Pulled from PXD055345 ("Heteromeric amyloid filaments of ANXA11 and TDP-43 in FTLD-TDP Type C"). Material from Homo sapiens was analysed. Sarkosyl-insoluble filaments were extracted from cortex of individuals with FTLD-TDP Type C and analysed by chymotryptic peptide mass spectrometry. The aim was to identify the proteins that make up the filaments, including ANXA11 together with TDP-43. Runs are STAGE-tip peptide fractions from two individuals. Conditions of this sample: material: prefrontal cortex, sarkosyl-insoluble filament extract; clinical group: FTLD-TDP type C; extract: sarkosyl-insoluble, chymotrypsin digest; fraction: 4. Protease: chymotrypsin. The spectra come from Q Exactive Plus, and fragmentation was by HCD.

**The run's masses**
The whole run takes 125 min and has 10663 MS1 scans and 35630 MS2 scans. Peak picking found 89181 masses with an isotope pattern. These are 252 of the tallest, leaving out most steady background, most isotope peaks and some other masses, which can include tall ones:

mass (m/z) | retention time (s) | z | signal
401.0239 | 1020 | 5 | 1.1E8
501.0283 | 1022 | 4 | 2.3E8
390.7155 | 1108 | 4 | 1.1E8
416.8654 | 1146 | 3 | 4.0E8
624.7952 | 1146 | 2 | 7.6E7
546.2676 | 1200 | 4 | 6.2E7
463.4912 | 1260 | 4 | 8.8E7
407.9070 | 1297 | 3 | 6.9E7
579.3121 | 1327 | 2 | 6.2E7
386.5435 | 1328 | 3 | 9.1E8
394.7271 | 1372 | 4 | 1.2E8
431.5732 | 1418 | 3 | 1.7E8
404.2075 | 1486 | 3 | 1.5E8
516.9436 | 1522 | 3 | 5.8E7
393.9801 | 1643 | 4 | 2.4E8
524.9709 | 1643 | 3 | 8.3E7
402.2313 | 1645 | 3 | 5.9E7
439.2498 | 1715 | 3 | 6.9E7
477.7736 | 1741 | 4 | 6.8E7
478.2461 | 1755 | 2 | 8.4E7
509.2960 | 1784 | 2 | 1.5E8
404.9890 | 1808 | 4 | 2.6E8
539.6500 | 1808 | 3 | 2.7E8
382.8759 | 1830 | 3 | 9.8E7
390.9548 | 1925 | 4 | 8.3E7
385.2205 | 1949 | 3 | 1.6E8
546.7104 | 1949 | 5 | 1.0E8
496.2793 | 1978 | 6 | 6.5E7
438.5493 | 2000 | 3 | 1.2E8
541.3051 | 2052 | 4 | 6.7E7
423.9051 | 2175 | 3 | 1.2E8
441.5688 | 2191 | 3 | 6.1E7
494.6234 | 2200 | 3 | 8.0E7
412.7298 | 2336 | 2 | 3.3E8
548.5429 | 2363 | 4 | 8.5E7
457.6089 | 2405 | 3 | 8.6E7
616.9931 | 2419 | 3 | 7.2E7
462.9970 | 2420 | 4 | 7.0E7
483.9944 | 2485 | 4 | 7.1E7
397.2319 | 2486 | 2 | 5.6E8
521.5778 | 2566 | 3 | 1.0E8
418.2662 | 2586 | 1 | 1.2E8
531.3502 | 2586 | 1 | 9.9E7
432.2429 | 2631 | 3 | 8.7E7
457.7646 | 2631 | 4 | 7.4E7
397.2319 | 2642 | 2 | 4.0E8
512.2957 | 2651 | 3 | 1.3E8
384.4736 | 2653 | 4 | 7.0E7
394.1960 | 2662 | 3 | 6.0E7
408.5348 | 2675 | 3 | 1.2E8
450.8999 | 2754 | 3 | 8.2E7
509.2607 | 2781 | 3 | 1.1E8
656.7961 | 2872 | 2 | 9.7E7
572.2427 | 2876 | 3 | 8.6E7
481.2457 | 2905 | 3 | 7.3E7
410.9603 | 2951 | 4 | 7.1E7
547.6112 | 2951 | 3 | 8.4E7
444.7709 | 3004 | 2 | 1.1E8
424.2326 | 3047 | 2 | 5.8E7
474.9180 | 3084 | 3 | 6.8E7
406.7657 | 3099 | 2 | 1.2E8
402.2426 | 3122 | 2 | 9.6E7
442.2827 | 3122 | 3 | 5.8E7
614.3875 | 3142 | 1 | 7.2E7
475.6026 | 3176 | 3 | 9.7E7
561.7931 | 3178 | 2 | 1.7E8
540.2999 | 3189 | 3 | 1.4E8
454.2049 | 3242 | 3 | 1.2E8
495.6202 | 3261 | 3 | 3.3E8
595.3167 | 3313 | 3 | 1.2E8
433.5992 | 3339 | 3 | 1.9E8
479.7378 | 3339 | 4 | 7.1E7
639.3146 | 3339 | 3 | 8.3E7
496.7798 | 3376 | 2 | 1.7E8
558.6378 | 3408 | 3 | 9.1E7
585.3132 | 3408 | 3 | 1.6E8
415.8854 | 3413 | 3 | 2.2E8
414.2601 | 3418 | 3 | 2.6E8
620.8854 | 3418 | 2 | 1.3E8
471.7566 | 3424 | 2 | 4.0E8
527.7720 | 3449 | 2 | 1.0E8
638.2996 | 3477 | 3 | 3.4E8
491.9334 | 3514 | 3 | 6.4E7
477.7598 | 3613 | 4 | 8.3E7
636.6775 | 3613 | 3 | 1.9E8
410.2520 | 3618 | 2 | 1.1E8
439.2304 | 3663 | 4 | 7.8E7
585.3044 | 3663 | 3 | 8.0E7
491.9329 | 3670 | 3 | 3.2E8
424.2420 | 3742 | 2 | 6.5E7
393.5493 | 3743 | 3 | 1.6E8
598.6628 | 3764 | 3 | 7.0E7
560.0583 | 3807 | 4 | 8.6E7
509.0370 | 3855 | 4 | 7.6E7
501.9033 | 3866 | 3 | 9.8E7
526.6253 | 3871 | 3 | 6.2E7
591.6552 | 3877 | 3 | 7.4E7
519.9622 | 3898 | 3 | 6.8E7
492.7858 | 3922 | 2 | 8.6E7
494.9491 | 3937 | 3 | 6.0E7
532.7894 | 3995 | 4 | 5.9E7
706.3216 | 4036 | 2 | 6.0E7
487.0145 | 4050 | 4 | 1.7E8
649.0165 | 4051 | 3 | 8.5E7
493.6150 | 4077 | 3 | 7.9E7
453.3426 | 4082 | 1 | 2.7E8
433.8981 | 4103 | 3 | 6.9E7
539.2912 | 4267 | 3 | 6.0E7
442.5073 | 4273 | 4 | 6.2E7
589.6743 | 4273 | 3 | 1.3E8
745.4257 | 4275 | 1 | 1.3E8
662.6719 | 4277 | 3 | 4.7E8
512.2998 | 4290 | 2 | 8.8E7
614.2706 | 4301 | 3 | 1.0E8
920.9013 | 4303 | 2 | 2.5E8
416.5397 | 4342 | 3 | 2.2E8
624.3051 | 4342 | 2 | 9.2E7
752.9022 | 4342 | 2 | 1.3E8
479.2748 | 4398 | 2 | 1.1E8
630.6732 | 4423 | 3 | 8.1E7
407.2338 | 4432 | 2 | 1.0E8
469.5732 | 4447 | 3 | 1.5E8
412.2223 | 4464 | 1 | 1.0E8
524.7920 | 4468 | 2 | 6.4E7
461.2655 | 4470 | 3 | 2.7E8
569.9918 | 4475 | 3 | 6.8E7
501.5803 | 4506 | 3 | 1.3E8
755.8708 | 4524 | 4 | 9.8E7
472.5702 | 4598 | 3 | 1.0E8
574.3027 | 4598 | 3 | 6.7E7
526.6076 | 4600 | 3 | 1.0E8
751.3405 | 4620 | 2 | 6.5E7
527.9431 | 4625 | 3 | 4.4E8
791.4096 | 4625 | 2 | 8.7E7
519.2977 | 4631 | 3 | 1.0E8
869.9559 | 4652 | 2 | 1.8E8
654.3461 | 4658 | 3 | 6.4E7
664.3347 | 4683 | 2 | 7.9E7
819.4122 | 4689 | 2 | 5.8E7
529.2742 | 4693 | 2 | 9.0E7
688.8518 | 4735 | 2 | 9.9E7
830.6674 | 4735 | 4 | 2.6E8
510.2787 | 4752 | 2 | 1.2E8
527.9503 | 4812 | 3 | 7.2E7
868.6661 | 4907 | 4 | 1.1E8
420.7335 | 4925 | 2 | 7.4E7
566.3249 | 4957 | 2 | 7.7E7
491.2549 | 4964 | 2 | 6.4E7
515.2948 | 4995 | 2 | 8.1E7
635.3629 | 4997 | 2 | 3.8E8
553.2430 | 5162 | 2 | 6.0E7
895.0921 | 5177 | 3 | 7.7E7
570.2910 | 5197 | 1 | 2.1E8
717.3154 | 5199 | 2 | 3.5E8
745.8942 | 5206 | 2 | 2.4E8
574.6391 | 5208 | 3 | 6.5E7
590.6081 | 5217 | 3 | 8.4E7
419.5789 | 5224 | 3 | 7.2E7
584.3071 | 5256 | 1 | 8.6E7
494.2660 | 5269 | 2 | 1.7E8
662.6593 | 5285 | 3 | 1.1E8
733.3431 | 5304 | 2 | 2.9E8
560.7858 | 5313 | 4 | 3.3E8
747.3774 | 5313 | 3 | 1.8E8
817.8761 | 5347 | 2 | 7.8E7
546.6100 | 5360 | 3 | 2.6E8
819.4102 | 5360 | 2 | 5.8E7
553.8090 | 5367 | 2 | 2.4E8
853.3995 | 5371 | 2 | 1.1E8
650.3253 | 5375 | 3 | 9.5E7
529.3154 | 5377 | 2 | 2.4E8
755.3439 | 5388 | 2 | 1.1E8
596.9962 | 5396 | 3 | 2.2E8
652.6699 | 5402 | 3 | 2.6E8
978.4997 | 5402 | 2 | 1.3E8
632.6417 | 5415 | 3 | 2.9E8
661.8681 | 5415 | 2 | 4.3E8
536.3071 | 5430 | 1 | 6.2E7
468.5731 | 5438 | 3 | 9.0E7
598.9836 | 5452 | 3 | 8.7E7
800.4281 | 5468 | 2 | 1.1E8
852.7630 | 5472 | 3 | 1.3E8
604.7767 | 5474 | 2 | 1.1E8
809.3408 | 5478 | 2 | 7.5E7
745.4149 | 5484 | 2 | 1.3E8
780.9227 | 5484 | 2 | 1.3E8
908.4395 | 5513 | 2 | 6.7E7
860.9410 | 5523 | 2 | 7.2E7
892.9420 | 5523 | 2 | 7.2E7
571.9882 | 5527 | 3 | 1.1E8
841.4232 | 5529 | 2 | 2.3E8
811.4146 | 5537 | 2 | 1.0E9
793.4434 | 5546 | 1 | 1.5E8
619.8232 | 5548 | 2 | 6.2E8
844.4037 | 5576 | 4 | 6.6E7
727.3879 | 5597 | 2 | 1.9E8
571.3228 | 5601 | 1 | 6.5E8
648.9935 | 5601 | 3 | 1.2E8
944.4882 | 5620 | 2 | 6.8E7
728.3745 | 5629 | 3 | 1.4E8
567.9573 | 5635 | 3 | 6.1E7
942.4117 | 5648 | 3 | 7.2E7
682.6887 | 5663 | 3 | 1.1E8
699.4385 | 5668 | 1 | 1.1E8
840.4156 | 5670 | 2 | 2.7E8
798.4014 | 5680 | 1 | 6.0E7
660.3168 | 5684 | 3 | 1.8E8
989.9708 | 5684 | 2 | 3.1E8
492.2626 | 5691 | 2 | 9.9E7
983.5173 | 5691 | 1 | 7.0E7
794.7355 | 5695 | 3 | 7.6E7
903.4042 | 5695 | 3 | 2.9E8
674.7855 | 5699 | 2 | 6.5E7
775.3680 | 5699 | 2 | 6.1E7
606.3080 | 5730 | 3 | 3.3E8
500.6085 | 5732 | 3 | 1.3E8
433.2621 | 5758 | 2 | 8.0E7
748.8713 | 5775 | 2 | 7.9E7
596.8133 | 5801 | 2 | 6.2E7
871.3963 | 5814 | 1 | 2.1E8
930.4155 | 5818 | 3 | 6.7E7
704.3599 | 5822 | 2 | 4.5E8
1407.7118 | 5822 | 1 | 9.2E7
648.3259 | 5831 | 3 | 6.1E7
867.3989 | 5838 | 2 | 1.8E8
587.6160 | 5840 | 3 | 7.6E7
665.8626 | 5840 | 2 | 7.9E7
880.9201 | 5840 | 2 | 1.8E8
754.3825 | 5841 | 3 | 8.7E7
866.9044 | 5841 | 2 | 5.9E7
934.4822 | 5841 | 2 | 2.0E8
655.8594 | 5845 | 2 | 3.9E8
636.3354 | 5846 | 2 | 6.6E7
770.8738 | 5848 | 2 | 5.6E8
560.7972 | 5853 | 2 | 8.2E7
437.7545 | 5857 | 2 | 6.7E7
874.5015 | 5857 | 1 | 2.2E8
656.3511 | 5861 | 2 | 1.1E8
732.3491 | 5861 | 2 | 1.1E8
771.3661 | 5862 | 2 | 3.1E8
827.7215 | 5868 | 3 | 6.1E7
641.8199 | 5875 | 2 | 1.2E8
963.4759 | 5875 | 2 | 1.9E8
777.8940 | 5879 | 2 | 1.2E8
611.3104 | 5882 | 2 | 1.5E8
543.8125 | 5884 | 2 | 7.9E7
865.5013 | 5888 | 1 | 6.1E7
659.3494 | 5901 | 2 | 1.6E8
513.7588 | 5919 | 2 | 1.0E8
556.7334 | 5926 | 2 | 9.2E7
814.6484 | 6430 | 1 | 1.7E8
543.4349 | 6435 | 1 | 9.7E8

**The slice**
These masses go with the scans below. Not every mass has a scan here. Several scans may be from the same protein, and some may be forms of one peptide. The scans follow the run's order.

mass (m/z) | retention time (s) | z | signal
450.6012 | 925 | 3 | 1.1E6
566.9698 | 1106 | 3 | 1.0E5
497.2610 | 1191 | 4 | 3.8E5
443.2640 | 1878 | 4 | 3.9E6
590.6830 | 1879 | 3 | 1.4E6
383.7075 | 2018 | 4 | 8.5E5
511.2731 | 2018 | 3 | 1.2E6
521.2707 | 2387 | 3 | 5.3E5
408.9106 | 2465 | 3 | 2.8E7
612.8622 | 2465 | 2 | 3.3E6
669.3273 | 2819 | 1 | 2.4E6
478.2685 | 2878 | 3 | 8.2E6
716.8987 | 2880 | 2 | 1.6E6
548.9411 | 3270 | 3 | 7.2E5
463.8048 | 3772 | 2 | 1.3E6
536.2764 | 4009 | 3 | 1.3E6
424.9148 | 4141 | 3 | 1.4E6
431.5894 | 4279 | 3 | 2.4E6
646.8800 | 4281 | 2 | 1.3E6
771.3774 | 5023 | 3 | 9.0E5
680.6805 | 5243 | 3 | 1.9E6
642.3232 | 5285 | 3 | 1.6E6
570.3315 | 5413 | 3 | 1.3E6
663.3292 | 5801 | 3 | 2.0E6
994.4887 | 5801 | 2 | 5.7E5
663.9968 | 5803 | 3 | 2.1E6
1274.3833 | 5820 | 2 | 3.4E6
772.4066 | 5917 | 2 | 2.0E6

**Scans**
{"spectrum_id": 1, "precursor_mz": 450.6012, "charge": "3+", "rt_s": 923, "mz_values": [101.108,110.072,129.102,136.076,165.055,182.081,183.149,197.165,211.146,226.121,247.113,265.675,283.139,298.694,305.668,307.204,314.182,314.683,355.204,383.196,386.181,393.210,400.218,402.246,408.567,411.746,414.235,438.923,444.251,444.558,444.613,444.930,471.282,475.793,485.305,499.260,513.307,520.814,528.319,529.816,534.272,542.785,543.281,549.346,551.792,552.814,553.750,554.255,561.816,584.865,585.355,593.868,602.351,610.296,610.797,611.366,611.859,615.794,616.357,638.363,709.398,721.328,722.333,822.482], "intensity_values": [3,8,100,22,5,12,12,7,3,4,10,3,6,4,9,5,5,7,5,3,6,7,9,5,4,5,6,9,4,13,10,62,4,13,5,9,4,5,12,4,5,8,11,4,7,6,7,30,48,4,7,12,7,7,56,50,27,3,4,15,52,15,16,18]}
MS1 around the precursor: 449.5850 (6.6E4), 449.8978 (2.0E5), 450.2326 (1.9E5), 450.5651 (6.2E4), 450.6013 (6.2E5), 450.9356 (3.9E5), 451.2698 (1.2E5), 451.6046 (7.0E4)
Explained peaks: 182.081 y1, 638.363 y5, 709.398 y6, 355.204 y6++, 822.482 y7, 411.746 y7++, 475.793 y8++, 561.816 y10++, 400.218 b4, 528.319 b5, 485.305 b9++, 549.346 b10++, 584.865 b11++, 552.814 y10-H2O++, 602.351 y11-H2O++, 211.146 b2-NH3, 383.196 b4-NH3, 101.108 a1, 444.930 precursor-NH3+++, 414.235 internal GDKI, 136.076 Y immonium
Top hit: KVGDKIATRKAY
Confidence: 0.99
Protein: Transketolase (TKT, P29401)

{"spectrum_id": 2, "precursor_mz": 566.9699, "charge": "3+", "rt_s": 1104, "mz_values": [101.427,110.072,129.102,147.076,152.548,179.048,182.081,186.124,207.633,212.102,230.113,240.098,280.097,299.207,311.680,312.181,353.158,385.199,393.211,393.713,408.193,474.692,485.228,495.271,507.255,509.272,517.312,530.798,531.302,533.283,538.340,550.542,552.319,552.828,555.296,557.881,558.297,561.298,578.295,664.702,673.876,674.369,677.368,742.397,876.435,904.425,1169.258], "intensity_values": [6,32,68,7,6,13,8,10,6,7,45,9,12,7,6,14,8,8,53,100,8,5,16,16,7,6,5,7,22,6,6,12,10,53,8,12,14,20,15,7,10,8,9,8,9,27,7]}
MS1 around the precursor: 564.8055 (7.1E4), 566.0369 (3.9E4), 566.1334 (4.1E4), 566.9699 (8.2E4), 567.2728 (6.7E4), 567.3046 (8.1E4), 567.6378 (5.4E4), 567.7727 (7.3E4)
Explained peaks: 179.048 y1, 280.097 y2, 408.193 y3, 507.255 y4, 578.295 y5, 677.368 y6, 673.876 y12++, 742.397 y13++, 495.271 y13+++, 533.283 y14+++, 353.158 b3, 561.298 b10++, 110.072 H immonium
Top hit: TNHKGEKINVAVKTC[Carbamidomethyl]
Confidence: 0.99
Protein: Protein-tyrosine kinase 2-beta (PTK2B, Q14289)

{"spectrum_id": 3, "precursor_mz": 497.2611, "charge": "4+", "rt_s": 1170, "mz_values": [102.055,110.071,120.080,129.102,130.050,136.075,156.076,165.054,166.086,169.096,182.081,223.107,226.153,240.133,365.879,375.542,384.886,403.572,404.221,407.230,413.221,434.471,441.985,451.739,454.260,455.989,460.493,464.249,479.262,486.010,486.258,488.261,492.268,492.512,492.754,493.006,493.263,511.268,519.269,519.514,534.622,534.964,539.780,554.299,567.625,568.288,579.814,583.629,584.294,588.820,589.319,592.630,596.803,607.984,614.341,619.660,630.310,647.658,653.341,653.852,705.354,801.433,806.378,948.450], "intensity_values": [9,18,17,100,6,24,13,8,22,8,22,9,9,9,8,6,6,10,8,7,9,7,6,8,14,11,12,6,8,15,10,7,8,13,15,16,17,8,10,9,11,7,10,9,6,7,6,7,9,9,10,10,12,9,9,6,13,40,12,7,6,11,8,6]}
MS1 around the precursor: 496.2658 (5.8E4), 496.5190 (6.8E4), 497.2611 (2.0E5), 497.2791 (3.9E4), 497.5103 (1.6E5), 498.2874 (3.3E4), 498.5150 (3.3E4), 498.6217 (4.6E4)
Explained peaks: no ion series assigned
Top hit: unassigned

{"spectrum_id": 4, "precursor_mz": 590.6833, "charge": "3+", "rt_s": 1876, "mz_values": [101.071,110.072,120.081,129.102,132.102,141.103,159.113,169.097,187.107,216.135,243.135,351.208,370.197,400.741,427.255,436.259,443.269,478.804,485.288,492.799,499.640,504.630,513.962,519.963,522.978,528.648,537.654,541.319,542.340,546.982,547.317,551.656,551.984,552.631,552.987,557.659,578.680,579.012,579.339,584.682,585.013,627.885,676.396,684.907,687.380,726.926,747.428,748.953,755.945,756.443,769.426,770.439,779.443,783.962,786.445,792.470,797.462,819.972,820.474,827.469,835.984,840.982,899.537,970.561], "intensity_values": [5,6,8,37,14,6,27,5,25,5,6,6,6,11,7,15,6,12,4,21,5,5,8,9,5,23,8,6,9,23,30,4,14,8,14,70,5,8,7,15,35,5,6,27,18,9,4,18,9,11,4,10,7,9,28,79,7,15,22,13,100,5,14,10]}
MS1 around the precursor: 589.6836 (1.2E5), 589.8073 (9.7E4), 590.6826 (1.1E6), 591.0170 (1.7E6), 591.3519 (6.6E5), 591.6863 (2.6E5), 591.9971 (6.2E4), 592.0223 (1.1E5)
Explained peaks: 132.102 y1, 687.380 y6, 786.445 y7, 899.537 y8, 970.561 y9, 627.885 y11++, 748.953 y13++, 499.640 y13+++, 792.470 y14++, 528.648 y14+++, 835.984 y15++, 557.659 y15+++, 187.107 b2, 400.741 b7++, 436.259 b8++, 492.799 b9++, 542.340 b10++, 684.907 b12++, 755.945 b14++, 819.972 b15++, 243.135 y2-NH3, 769.426 y7-NH3, 783.962 y14-NH3++, 827.469 y15-NH3++, 169.097 b2-H2O, 427.255 b8-H2O++, 676.396 b12-NH3++, 747.428 b14-NH3++, 159.113 a2, 584.682 precursor-H2O+++, 585.013 precursor-NH3+++, 216.135 internal SK, 101.071 Q immonium, 756.443 b14++ M+1, 820.474 b15++ M+1
Top hit: VSSKNRKAIVERAAQL
Confidence: 0.99
Protein: Large ribosomal subunit protein eL32 (RPL32, P62910)

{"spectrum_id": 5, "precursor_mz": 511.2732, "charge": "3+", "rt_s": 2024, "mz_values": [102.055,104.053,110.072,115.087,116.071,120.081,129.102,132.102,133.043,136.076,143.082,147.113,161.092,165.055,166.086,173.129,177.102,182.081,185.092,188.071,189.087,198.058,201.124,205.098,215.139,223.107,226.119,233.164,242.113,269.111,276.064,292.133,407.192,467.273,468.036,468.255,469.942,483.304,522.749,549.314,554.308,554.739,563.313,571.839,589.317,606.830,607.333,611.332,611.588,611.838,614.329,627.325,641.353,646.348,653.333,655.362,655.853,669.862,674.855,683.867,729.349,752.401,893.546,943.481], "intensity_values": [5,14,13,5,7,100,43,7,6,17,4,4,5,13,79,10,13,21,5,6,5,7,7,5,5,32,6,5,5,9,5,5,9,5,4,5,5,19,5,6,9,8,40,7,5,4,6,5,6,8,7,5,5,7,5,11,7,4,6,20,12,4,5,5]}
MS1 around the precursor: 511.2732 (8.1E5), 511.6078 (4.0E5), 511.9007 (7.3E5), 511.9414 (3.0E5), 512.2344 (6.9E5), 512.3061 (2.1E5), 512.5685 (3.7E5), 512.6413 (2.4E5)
Explained peaks: 166.086 y1, 223.107 y2, 407.192 y4, 563.313 b10++, 611.838 b11++, 683.867 b13++, 205.098 y2-H2O, 554.308 b10-H2O++, 646.348 b12-H2O++, 674.855 b13-H2O++, 185.092 internal PS, 242.113 internal PSG, 104.053 M immonium, 110.072 H immonium, 120.081 F immonium
Top hit: GSNKKTKHMLPSGF
Confidence: 0.90
Protein: Large ribosomal subunit protein eL32 (RPL32, P62910)

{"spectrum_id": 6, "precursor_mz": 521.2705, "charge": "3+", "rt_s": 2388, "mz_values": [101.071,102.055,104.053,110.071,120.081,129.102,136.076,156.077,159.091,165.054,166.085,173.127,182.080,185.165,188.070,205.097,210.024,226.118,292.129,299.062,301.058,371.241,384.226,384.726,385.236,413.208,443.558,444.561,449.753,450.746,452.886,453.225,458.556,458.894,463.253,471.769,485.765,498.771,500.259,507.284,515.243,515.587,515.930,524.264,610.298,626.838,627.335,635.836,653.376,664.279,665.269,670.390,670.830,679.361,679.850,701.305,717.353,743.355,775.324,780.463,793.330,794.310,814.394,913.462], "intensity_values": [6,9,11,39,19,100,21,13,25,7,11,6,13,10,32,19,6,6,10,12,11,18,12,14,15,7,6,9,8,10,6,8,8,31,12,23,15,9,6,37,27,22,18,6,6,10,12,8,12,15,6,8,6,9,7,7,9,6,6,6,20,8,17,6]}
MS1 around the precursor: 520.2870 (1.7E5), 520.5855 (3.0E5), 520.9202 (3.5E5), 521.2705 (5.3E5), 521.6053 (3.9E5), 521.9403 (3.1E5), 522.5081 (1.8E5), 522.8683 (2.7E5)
Explained peaks: 205.097 y1, 292.129 y2, 793.330 y6, 717.353 y13++, 670.390 b7, 385.236 b8++, 449.753 b9++, 635.836 b12++, 679.361 b13++, 775.324 y6-H2O, 679.850 y12-H2O++, 653.376 b7-NH3, 626.838 b12-H2O++, 627.335 b12-NH3++, 515.587 precursor-NH3+++, 102.055 E immonium, 159.091 W immonium
Top hit: KGRGITGVEDKESW
Confidence: 0.90
Protein: Transketolase (TKT, P29401)

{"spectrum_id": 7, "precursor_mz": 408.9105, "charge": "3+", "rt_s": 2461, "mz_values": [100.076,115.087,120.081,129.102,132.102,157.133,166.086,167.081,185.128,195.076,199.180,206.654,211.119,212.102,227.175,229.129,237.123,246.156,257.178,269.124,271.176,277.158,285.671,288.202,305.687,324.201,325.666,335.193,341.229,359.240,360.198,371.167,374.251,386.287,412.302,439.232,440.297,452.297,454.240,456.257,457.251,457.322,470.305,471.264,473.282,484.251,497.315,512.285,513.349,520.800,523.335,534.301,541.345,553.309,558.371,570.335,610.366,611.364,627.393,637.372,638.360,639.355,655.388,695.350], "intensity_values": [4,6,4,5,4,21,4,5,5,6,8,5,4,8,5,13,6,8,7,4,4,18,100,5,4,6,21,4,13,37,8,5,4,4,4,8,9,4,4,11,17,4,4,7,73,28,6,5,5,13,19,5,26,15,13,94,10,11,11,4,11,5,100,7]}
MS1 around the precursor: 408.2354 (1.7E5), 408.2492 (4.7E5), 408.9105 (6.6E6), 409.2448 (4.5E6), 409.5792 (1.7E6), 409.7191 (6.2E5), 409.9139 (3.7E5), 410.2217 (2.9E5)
Explained peaks: 132.102 y1, 288.202 y2, 359.240 y3, 473.282 y4, 570.335 y5, 285.671 y5++, 520.800 y9++, 185.128 b2, 341.229 b3, 440.297 b4, 541.345 b5, 271.176 b5++, 655.388 b6, 456.257 y4-NH3, 553.309 y5-NH3, 277.158 y5-NH3++, 512.285 y9-NH3++, 324.201 b3-NH3, 523.335 b5-H2O, 637.372 b6-H2O, 638.360 b6-NH3, 157.133 a2, 412.302 a4, 513.349 a5, 627.393 a6, 212.102 internal NP, 470.305 internal IRVT, 471.264 internal RVTN
Top hit: AIRVTNPNARL
Confidence: 0.99
Protein: Large ribosomal subunit protein eL32 (RPL32, P62910)

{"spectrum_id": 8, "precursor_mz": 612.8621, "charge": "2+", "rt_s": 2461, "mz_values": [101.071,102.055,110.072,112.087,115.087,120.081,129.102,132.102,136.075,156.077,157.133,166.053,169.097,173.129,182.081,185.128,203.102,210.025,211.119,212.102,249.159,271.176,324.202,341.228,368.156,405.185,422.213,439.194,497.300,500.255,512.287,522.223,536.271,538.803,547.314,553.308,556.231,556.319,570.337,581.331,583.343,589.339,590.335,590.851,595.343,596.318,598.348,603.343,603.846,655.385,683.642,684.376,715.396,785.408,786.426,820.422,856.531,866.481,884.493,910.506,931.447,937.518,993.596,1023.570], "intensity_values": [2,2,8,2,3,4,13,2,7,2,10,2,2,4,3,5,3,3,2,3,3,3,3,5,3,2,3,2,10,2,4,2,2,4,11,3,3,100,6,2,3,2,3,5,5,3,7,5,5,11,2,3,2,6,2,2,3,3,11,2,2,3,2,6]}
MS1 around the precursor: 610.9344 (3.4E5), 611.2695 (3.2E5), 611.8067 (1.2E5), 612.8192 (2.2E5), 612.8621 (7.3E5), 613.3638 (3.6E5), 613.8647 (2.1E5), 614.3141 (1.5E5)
The same neutral mass as scan 7, at another charge and at about the same time. The peaks in common include scan 7's b2, b3, b5++, b6, y1 and y5.
Explained peaks: 132.102 y1, 570.337 y5, 684.376 y6, 884.493 y8, 185.128 b2, 341.228 b3, 271.176 b5++, 655.385 b6, 866.481 b8, 937.518 b9, 547.314 b10++, 553.308 y5-NH3, 1023.570 y9-NH3, 512.287 y9-NH3++, 324.202 b3-NH3, 538.803 b10-NH3++, 157.133 a2, 112.087 R-NH3 immonium
Top hit: AIRVTNPNARL
Confidence: 0.99
Protein: Large ribosomal subunit protein eL32 (RPL32, P62910)

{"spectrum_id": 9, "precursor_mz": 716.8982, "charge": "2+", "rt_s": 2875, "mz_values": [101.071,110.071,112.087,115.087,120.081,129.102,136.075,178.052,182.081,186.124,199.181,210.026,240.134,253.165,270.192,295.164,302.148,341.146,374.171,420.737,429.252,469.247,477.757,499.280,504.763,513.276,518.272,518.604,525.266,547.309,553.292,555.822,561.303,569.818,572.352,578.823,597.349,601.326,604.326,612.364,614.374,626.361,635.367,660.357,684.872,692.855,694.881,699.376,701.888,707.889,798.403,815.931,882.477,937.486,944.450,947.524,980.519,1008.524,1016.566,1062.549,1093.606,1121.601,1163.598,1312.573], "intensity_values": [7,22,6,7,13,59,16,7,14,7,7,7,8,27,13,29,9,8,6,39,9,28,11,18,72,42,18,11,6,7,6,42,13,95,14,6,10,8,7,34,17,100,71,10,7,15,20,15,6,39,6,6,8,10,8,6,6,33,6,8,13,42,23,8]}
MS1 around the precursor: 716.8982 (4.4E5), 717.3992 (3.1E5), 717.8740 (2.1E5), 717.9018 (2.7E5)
Explained peaks: 182.081 y1, 295.164 y2, 1062.549 y9, 1163.598 y10, 660.357 y11++, 270.192 b2, 614.374 b5, 420.737 b7++, 477.757 b8++, 513.276 b9++, 569.818 b10++, 626.361 b11++, 253.165 b2-NH3, 597.349 b5-NH3, 937.486 b8-NH3, 469.247 b8-NH3++, 1008.524 b9-NH3, 504.763 b9-NH3++, 1121.601 b10-NH3, 561.303 b10-NH3++, 707.889 precursor-H2O++, 341.146 internal PEN, 525.266 internal PENAI, 112.087 R-NH3 immonium, 136.075 Y immonium
Top hit: IRTSRPENAIIY
Confidence: 0.99
Protein: Transketolase (TKT, P29401)

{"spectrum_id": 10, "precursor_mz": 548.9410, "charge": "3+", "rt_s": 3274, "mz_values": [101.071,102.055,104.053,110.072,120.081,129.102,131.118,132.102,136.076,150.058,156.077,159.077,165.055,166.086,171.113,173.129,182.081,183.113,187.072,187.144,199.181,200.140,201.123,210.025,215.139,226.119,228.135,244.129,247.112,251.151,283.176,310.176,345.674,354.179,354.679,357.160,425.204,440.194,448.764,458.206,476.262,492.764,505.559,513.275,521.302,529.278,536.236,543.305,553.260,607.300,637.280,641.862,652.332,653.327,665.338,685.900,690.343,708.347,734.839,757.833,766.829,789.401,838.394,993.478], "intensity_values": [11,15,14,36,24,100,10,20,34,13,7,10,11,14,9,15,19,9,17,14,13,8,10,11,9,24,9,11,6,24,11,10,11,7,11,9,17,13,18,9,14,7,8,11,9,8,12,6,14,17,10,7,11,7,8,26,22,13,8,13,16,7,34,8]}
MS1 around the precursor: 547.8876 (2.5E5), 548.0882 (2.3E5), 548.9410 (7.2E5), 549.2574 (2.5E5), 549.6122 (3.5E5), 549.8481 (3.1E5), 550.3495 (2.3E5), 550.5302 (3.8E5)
Explained peaks: 182.081 y1, 310.176 y2, 425.204 y3, 553.260 y4, 652.332 y5, 838.394 y7, 251.151 b2, 476.262 b4, 607.300 b5, 708.347 b6, 354.679 b6++, 993.478 b9, 536.236 y4-NH3, 690.343 b6-H2O, 345.674 b6-H2O++, 789.401 b7-H2O, 357.160 internal PQM, 458.206 internal PQMT, 101.071 Q immonium, 102.055 E immonium, 104.053 M immonium, 110.072 H immonium, 136.076 Y immonium
Top hit: LHPQMTVGEVQDKY
Confidence: 0.99
Protein: Protein-tyrosine kinase 2-beta (PTK2B, Q14289)

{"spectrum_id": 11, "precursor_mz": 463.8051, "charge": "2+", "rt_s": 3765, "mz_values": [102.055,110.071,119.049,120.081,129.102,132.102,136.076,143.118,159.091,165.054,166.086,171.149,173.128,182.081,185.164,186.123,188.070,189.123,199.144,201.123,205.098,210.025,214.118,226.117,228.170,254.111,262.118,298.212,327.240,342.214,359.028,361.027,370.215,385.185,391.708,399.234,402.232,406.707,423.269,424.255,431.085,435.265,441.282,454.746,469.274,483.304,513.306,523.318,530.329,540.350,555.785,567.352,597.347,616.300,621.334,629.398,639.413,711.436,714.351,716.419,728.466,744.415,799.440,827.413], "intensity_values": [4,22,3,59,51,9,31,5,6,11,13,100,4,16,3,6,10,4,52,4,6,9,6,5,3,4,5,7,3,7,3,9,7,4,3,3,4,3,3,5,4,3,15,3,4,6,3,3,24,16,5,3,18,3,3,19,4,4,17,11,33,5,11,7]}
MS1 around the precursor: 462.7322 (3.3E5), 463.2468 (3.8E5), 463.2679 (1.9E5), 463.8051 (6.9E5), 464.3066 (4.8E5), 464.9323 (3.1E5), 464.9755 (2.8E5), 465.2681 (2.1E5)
Explained peaks: 132.102 y1, 189.123 y2, 402.232 y4, 530.329 y5, 629.398 y6, 728.466 y7, 199.144 b2, 298.212 b3, 639.413 b6, 513.306 y5-NH3, 711.436 y7-NH3, 171.149 a2, 327.240 internal VVK, 342.214 internal VKN, 399.234 internal KNVG, 441.282 internal VVKN
Top hit: VVVVKNVGL
Confidence: 0.99
Protein: Protein-tyrosine kinase 2-beta (PTK2B, Q14289)

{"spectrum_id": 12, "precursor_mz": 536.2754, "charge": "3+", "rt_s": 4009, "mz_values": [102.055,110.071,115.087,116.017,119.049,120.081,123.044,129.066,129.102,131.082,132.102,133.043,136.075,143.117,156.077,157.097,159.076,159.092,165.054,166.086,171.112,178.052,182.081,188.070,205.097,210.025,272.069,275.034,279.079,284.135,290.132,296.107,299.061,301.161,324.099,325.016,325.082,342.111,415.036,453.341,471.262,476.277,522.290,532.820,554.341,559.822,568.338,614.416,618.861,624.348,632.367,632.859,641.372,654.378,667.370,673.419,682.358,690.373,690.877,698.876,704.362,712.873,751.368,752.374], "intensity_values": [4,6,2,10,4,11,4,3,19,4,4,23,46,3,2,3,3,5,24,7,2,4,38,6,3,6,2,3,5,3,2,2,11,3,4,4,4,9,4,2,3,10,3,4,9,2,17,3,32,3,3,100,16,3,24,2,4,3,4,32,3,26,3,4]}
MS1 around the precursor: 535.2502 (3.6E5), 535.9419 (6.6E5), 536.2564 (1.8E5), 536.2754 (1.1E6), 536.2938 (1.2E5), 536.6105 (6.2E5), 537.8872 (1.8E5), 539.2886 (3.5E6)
Explained peaks: 182.081 y1, 342.111 y2, 301.161 b3, 471.262 b5, 682.358 b7, 476.277 b9++, 532.820 b10++, 568.338 b11++, 632.859 b12++, 712.873 b13++, 324.099 y2-H2O, 284.135 b3-NH3, 559.822 b11-NH3++, 624.348 b12-NH3++, 704.362 b13-NH3++, 143.117 internal IG-CO, 171.112 internal IG, 102.055 E immonium, 133.043 C(cam) immonium, 136.075 Y immonium
Top hit: SGRIGPNIRLAEC[Carbamidomethyl]Y selected as M+1
Confidence: 0.99
Protein: Protein-tyrosine kinase 2-beta (PTK2B, Q14289)

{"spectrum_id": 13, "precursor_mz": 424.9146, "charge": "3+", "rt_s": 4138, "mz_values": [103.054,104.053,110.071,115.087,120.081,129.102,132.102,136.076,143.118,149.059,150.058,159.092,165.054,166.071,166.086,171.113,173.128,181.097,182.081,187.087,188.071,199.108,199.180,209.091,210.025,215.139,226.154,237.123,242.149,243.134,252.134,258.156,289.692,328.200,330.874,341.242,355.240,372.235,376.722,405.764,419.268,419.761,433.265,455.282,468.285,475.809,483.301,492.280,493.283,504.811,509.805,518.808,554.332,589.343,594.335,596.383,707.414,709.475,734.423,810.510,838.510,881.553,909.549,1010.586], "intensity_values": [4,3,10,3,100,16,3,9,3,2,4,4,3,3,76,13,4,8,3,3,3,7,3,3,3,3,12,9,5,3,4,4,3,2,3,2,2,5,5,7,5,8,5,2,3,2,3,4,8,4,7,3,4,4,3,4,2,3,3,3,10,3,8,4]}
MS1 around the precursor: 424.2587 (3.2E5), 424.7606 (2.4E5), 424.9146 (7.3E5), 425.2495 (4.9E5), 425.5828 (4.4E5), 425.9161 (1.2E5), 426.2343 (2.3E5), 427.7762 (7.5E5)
Explained peaks: 166.086 y1, 237.123 y2, 258.156 b2, 483.301 b4, 596.383 b5, 709.475 b6, 355.240 b6++, 838.510 b7, 419.761 b7++, 468.285 b8++, 518.808 b9++, 554.332 b10++, 289.692 b5-H2O++, 509.805 b9-H2O++, 171.113 internal TP-CO, 181.097 internal TP-H2O, 199.108 internal TP, 215.139 internal LE-CO, 226.154 internal PK, 243.134 internal LE, 120.081 F immonium
Top hit: RTPKILEPTAF
Confidence: 0.99
Protein: Protein-tyrosine kinase 2-beta (PTK2B, Q14289)

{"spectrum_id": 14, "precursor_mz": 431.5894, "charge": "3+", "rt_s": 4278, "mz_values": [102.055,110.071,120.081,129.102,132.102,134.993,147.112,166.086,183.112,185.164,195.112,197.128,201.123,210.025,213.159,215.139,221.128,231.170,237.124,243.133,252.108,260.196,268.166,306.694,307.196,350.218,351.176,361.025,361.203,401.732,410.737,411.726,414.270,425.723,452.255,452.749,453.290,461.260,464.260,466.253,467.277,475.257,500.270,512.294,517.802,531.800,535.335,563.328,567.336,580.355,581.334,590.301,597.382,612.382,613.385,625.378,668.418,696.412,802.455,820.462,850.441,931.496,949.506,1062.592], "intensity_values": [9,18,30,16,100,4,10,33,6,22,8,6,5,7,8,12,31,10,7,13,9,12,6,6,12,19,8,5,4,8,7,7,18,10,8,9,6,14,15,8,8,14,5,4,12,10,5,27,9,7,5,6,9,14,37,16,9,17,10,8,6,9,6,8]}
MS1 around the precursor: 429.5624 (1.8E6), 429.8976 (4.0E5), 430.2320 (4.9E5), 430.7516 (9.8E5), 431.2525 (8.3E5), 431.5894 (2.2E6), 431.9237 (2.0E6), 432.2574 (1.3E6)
Explained peaks: 132.102 y1, 231.170 y2, 213.159 b2, 350.218 b3, 464.260 b4, 563.328 b5, 820.462 b7, 410.737 b7++, 467.277 b8++, 1062.592 b9, 531.800 b9++, 581.334 b10++, 802.455 b7-H2O, 401.732 b7-H2O++, 185.164 a2, 535.335 a5, 351.176 internal VHN, 500.270 internal KELE, 102.055 E immonium, 110.071 H immonium
Top hit: LVHNVKELEVL
Confidence: 0.99
Protein: Large ribosomal subunit protein eL32 (RPL32, P62910)

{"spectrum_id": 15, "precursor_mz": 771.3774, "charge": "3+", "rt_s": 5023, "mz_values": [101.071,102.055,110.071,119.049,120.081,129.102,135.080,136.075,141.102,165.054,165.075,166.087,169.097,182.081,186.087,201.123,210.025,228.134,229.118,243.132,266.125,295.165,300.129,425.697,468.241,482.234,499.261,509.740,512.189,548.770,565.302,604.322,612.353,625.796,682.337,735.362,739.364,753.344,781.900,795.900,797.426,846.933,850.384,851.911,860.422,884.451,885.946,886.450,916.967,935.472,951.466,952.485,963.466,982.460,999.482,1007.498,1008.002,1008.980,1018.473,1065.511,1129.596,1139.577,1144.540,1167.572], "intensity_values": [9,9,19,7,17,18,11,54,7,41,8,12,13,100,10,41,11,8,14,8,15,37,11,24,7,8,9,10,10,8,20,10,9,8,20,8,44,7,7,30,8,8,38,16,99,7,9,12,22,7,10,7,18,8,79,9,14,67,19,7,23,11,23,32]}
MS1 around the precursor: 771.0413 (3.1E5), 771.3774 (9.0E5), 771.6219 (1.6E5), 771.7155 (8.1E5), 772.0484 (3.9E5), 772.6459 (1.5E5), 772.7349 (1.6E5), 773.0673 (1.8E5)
Explained peaks: 182.081 y1, 295.165 y2, 1144.540 y9, 850.384 y15++, 229.118 b2, 499.261 b4, 797.426 b7, 884.451 b8, 999.482 b9, 548.770 b10++, 1167.572 b11, 885.946 b16++, 951.466 b17++, 1008.980 b18++, 1065.511 b19++, 482.234 b4-NH3, 982.460 b9-NH3, 201.123 a2, 1139.577 a11, 141.102 internal PA-CO, 169.097 internal PA, 186.087 internal GQ, 228.134 internal IN, 266.125 internal QH, 512.189 internal HQMD, 604.322 internal PLQHQ, 735.362 internal PLQHQM, 101.071 Q immonium, 110.071 H immonium, 136.075 Y immonium, 886.450 b16++ M+1
Top hit: DINRLGQSDPAPLQHQMDIY selected as M+1
Confidence: 0.99
Protein: Transketolase (TKT, P29401)

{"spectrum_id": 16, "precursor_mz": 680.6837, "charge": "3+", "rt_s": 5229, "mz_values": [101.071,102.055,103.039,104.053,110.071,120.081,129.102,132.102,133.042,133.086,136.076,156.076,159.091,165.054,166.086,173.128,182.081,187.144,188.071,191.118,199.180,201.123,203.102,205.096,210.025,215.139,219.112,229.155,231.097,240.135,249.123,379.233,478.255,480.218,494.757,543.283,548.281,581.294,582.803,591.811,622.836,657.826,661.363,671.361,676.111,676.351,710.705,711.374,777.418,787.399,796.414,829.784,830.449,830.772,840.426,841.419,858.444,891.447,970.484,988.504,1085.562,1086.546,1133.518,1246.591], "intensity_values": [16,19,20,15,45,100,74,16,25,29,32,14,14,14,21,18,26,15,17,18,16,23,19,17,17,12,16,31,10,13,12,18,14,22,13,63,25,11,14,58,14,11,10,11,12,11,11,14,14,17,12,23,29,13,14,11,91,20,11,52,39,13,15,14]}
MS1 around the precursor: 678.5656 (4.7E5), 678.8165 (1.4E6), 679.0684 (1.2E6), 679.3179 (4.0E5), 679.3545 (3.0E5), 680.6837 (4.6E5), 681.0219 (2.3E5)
Explained peaks: 166.086 y1, 548.281 y4, 661.363 y5, 891.447 y7, 988.504 y8, 494.757 y8++, 1085.562 y9, 543.283 y9++, 591.811 y10++, 480.218 b4, 787.399 b7, 858.444 b8, 478.255 b9++, 970.484 y8-H2O, 582.803 y10-H2O++, 840.426 b8-H2O, 841.419 b8-NH3, 102.055 a1, 830.449 a8, 203.102 internal TE-CO, 231.097 internal TE, 379.233 internal PPIA, 110.071 H immonium, 120.081 F immonium
Top hit: ENVHPPIAPPPTEIPERF
Confidence: 0.90
Protein: E3 ubiquitin-protein ligase Hakai (CBLL1, Q75N03)

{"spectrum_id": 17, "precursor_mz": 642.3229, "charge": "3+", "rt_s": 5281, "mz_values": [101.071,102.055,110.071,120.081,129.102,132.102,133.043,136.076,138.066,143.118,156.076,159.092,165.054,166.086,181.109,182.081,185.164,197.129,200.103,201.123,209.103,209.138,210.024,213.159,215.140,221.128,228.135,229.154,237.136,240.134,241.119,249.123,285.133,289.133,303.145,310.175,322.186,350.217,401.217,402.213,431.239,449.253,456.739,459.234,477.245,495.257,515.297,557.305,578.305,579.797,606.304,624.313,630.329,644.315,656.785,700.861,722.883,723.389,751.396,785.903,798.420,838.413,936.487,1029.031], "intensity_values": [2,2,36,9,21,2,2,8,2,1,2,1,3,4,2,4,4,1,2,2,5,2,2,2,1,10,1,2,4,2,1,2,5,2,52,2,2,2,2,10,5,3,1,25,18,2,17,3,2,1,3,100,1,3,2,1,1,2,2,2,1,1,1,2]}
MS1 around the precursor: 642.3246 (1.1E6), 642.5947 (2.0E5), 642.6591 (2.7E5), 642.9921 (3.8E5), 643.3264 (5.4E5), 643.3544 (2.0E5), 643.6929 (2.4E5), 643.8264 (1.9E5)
Explained peaks: 166.086 y1, 209.103 b2, 322.186 b3, 579.797 b11++, 644.315 b12++, 700.861 b13++, 456.739 b9-H2O++, 181.109 a2, 102.055 E immonium, 110.071 H immonium, 120.081 F immonium, 133.043 C(cam) immonium
Top hit: HAIIVDGHSVEELC[Carbamidomethyl]KAF
Confidence: 0.90
Protein: Transketolase (TKT, P29401)

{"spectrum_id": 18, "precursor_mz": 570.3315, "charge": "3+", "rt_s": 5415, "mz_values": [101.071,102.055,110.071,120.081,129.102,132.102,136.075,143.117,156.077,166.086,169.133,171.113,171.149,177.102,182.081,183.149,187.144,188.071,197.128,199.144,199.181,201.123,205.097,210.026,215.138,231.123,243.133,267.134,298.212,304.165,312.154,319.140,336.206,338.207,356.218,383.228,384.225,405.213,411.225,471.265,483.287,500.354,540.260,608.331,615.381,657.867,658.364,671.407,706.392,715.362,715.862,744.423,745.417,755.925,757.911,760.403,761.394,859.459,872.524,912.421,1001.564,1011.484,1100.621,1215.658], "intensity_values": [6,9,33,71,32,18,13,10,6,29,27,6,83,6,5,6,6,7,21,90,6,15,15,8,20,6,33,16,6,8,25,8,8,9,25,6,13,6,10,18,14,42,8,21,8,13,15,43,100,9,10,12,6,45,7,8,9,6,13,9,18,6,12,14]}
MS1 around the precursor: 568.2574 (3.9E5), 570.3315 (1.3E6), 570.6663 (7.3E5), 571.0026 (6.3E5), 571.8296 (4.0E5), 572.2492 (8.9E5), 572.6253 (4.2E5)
Explained peaks: 132.102 y1, 500.354 y4, 615.381 y5, 744.423 y6, 872.524 y7, 1001.564 y8, 1100.621 y9, 1215.658 y10, 608.331 y10++, 657.867 y11++, 706.392 y12++, 471.265 y12+++, 755.925 y13++, 199.144 b2, 298.212 b3, 483.287 b9++, 171.149 a2, 169.133 internal VP-CO, 197.128 internal VP, 312.154 internal PVD, 411.225 internal VPVD, 102.055 E immonium, 658.364 y11++ M+1
Top hit: VVVPVDVEKEDVRIL
Confidence: 0.99
Protein: Protein-tyrosine kinase 2-beta (PTK2B, Q14289)

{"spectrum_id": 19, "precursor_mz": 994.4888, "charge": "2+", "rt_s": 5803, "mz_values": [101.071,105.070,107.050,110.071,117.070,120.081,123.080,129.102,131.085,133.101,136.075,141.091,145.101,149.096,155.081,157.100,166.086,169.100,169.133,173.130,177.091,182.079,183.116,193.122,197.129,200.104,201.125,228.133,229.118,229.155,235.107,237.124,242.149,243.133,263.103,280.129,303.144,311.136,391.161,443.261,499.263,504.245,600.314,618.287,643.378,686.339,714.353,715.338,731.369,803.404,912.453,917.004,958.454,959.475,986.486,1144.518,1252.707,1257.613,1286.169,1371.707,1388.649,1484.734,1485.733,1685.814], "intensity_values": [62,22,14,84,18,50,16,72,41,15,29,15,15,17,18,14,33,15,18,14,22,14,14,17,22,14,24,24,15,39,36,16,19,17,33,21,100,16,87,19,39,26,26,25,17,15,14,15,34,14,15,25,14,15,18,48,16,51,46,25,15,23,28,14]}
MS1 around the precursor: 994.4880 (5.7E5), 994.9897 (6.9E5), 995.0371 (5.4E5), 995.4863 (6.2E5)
Explained peaks: 166.086 y1, 303.144 y2, 499.263 y4, 600.314 y5, 715.338 y6, 958.454 y8, 1144.518 y10, 1257.613 y11, 1484.734 y13, 263.103 b2, 391.161 b3, 504.245 b4, 618.287 b5, 731.369 b6, 1388.649 b12, 1685.814 b15, 714.353 b6-NH3, 235.107 a2, 169.133 internal PV-CO, 197.129 internal PV, 228.133 internal IN, 242.149 internal QI, 101.071 Q immonium, 110.071 H immonium, 120.081 F immonium, 1485.733 y13 M+1
Top hit: DFQINILGEKDDTPVHF
Confidence: 0.99
Protein: E3 ubiquitin-protein ligase Hakai (CBLL1, Q75N03)

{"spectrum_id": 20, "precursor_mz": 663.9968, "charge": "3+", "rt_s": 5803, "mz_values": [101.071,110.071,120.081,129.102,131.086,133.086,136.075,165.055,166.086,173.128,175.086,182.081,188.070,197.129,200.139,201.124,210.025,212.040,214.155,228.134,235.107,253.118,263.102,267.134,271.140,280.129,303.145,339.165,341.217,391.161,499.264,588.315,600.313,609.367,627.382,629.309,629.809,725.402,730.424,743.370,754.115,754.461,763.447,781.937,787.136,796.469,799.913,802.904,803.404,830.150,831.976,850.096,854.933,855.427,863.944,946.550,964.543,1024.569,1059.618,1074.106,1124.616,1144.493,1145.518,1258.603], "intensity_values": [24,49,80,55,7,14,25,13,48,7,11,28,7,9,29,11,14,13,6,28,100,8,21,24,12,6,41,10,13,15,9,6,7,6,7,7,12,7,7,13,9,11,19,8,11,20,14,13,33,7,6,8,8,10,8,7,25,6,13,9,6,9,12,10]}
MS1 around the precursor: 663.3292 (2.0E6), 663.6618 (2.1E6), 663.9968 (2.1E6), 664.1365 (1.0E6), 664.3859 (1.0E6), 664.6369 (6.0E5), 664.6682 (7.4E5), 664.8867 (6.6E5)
Explained peaks: 166.086 y1, 303.145 y2, 499.264 y4, 600.313 y5, 629.309 y11++, 743.370 y13++, 799.913 y14++, 263.102 b2, 391.161 b3, 854.933 y15-H2O++, 855.427 y15-NH3++, 235.107 a2, 101.071 Q immonium, 110.071 H immonium, 120.081 F immonium, 629.809 y11++ M+1
Top hit: DFQIN[Deamidated]ILGEKDDTPVHF selected as M+1
Confidence: 0.60
Could also be: DFQINILGEKDDTPVHF selected as M+2 (prob. 0.30)
Either deamidation, or the instrument picked a heavier isotope.
Protein: E3 ubiquitin-protein ligase Hakai (CBLL1, Q75N03)

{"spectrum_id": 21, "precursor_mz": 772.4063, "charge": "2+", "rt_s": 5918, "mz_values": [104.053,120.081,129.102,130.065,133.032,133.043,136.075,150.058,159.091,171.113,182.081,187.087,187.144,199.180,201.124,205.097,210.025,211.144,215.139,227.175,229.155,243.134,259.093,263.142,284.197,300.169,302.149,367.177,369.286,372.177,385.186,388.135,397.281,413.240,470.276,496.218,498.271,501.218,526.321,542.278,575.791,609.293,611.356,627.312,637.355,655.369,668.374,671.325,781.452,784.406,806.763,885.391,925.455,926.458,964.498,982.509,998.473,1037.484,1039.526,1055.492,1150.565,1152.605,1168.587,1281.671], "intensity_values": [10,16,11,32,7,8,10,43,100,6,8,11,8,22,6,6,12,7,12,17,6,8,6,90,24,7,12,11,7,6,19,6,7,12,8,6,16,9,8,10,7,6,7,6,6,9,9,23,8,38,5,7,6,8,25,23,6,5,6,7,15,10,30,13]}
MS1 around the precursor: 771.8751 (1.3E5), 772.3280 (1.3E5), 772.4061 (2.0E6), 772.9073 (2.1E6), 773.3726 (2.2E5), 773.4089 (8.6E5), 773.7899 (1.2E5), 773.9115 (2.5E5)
Explained peaks: 150.058 y1, 263.142 y2, 171.113 b2, 284.197 b3, 397.281 b4, 526.321 b5, 655.369 b6, 784.406 b7, 982.509 b9, 1168.587 b10, 1281.671 b11, 637.355 b6-H2O, 964.498 b9-H2O, 369.286 a4, 199.180 internal II-CO, 215.139 internal IE-CO, 227.175 internal II, 243.134 internal IE, 259.093 internal EE, 300.169 internal WI, 367.177 internal PTW-H2O, 372.177 internal IEE, 385.186 internal PTW, 388.135 internal EEE, 413.240 internal GIIE, 498.271 internal PTWI, 501.218 internal IEEE, 611.356 internal PTWII, 104.053 M immonium, 159.091 W immonium
Top hit: IGIIEEEPTWIIM
Confidence: 0.99
Protein: Protein-tyrosine kinase 2-beta (PTK2B, Q14289)

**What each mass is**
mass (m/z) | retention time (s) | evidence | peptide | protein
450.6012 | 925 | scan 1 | KVGDKIATRKAY | TKT
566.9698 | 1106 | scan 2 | TNHKGEKINVAVKTC[Carbamidomethyl] | PTK2B
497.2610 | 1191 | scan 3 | unknown | -
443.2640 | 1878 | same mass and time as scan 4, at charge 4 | VSSKNRKAIVERAAQL | RPL32
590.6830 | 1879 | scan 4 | VSSKNRKAIVERAAQL | RPL32
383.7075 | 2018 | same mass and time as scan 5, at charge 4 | GSNKKTKHMLPSGF | RPL32
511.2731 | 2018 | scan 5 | GSNKKTKHMLPSGF | RPL32
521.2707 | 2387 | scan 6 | KGRGITGVEDKESW | TKT
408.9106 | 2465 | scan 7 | AIRVTNPNARL | RPL32
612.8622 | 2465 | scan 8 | AIRVTNPNARL | RPL32
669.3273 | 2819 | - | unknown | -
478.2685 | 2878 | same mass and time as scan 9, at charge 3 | IRTSRPENAIIY | TKT
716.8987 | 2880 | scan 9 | IRTSRPENAIIY | TKT
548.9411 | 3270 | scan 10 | LHPQMTVGEVQDKY | PTK2B
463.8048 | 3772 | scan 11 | VVVVKNVGL | PTK2B
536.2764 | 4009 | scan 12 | SGRIGPNIRLAEC[Carbamidomethyl]Y selected as M+1 | PTK2B
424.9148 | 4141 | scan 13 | RTPKILEPTAF | PTK2B
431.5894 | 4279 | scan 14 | LVHNVKELEVL | RPL32
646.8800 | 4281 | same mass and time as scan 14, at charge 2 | LVHNVKELEVL | RPL32
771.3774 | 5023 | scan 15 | DINRLGQSDPAPLQHQMDIY selected as M+1 | TKT
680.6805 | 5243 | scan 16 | ENVHPPIAPPPTEIPERF | CBLL1
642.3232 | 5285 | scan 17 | HAIIVDGHSVEELC[Carbamidomethyl]KAF | TKT
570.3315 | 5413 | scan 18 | VVVPVDVEKEDVRIL | PTK2B
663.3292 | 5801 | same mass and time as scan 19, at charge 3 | DFQINILGEKDDTPVHF | CBLL1
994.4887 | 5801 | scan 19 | DFQINILGEKDDTPVHF | CBLL1
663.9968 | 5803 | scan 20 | DFQIN[Deamidated]ILGEKDDTPVHF selected as M+1 (uncertain) | CBLL1
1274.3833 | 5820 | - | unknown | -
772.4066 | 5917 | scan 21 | IGIIEEEPTWIIM | PTK2B

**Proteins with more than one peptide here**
- Scans 1, 6, 9, 15 and 17: 5 peptides of Transketolase (TKT, P29401). These scans cover residues 183-202, 212-228, 244-257, 310-321 and 470-481 of its 623 residues.
- Scans 2, 10, 11, 12, 13, 18 and 21: 7 peptides of Protein-tyrosine kinase 2-beta (PTK2B, Q14289). These scans cover residues 27-41, 77-90, 105-118, 445-459, 490-502, 700-710 and 907-915 of its 1009 residues.
- Scans 4, 5, 7, 8 and 14: 4 peptides of Large ribosomal subunit protein eL32 (RPL32, P62910). These scans cover residues 61-74, 78-88 and 103-129 of its 135 residues.
- Scans 16, 19 and 20: 2 peptides of E3 ubiquitin-protein ligase Hakai (CBLL1, Q75N03). These scans cover residues 92-108 and 203-220 of its 491 residues.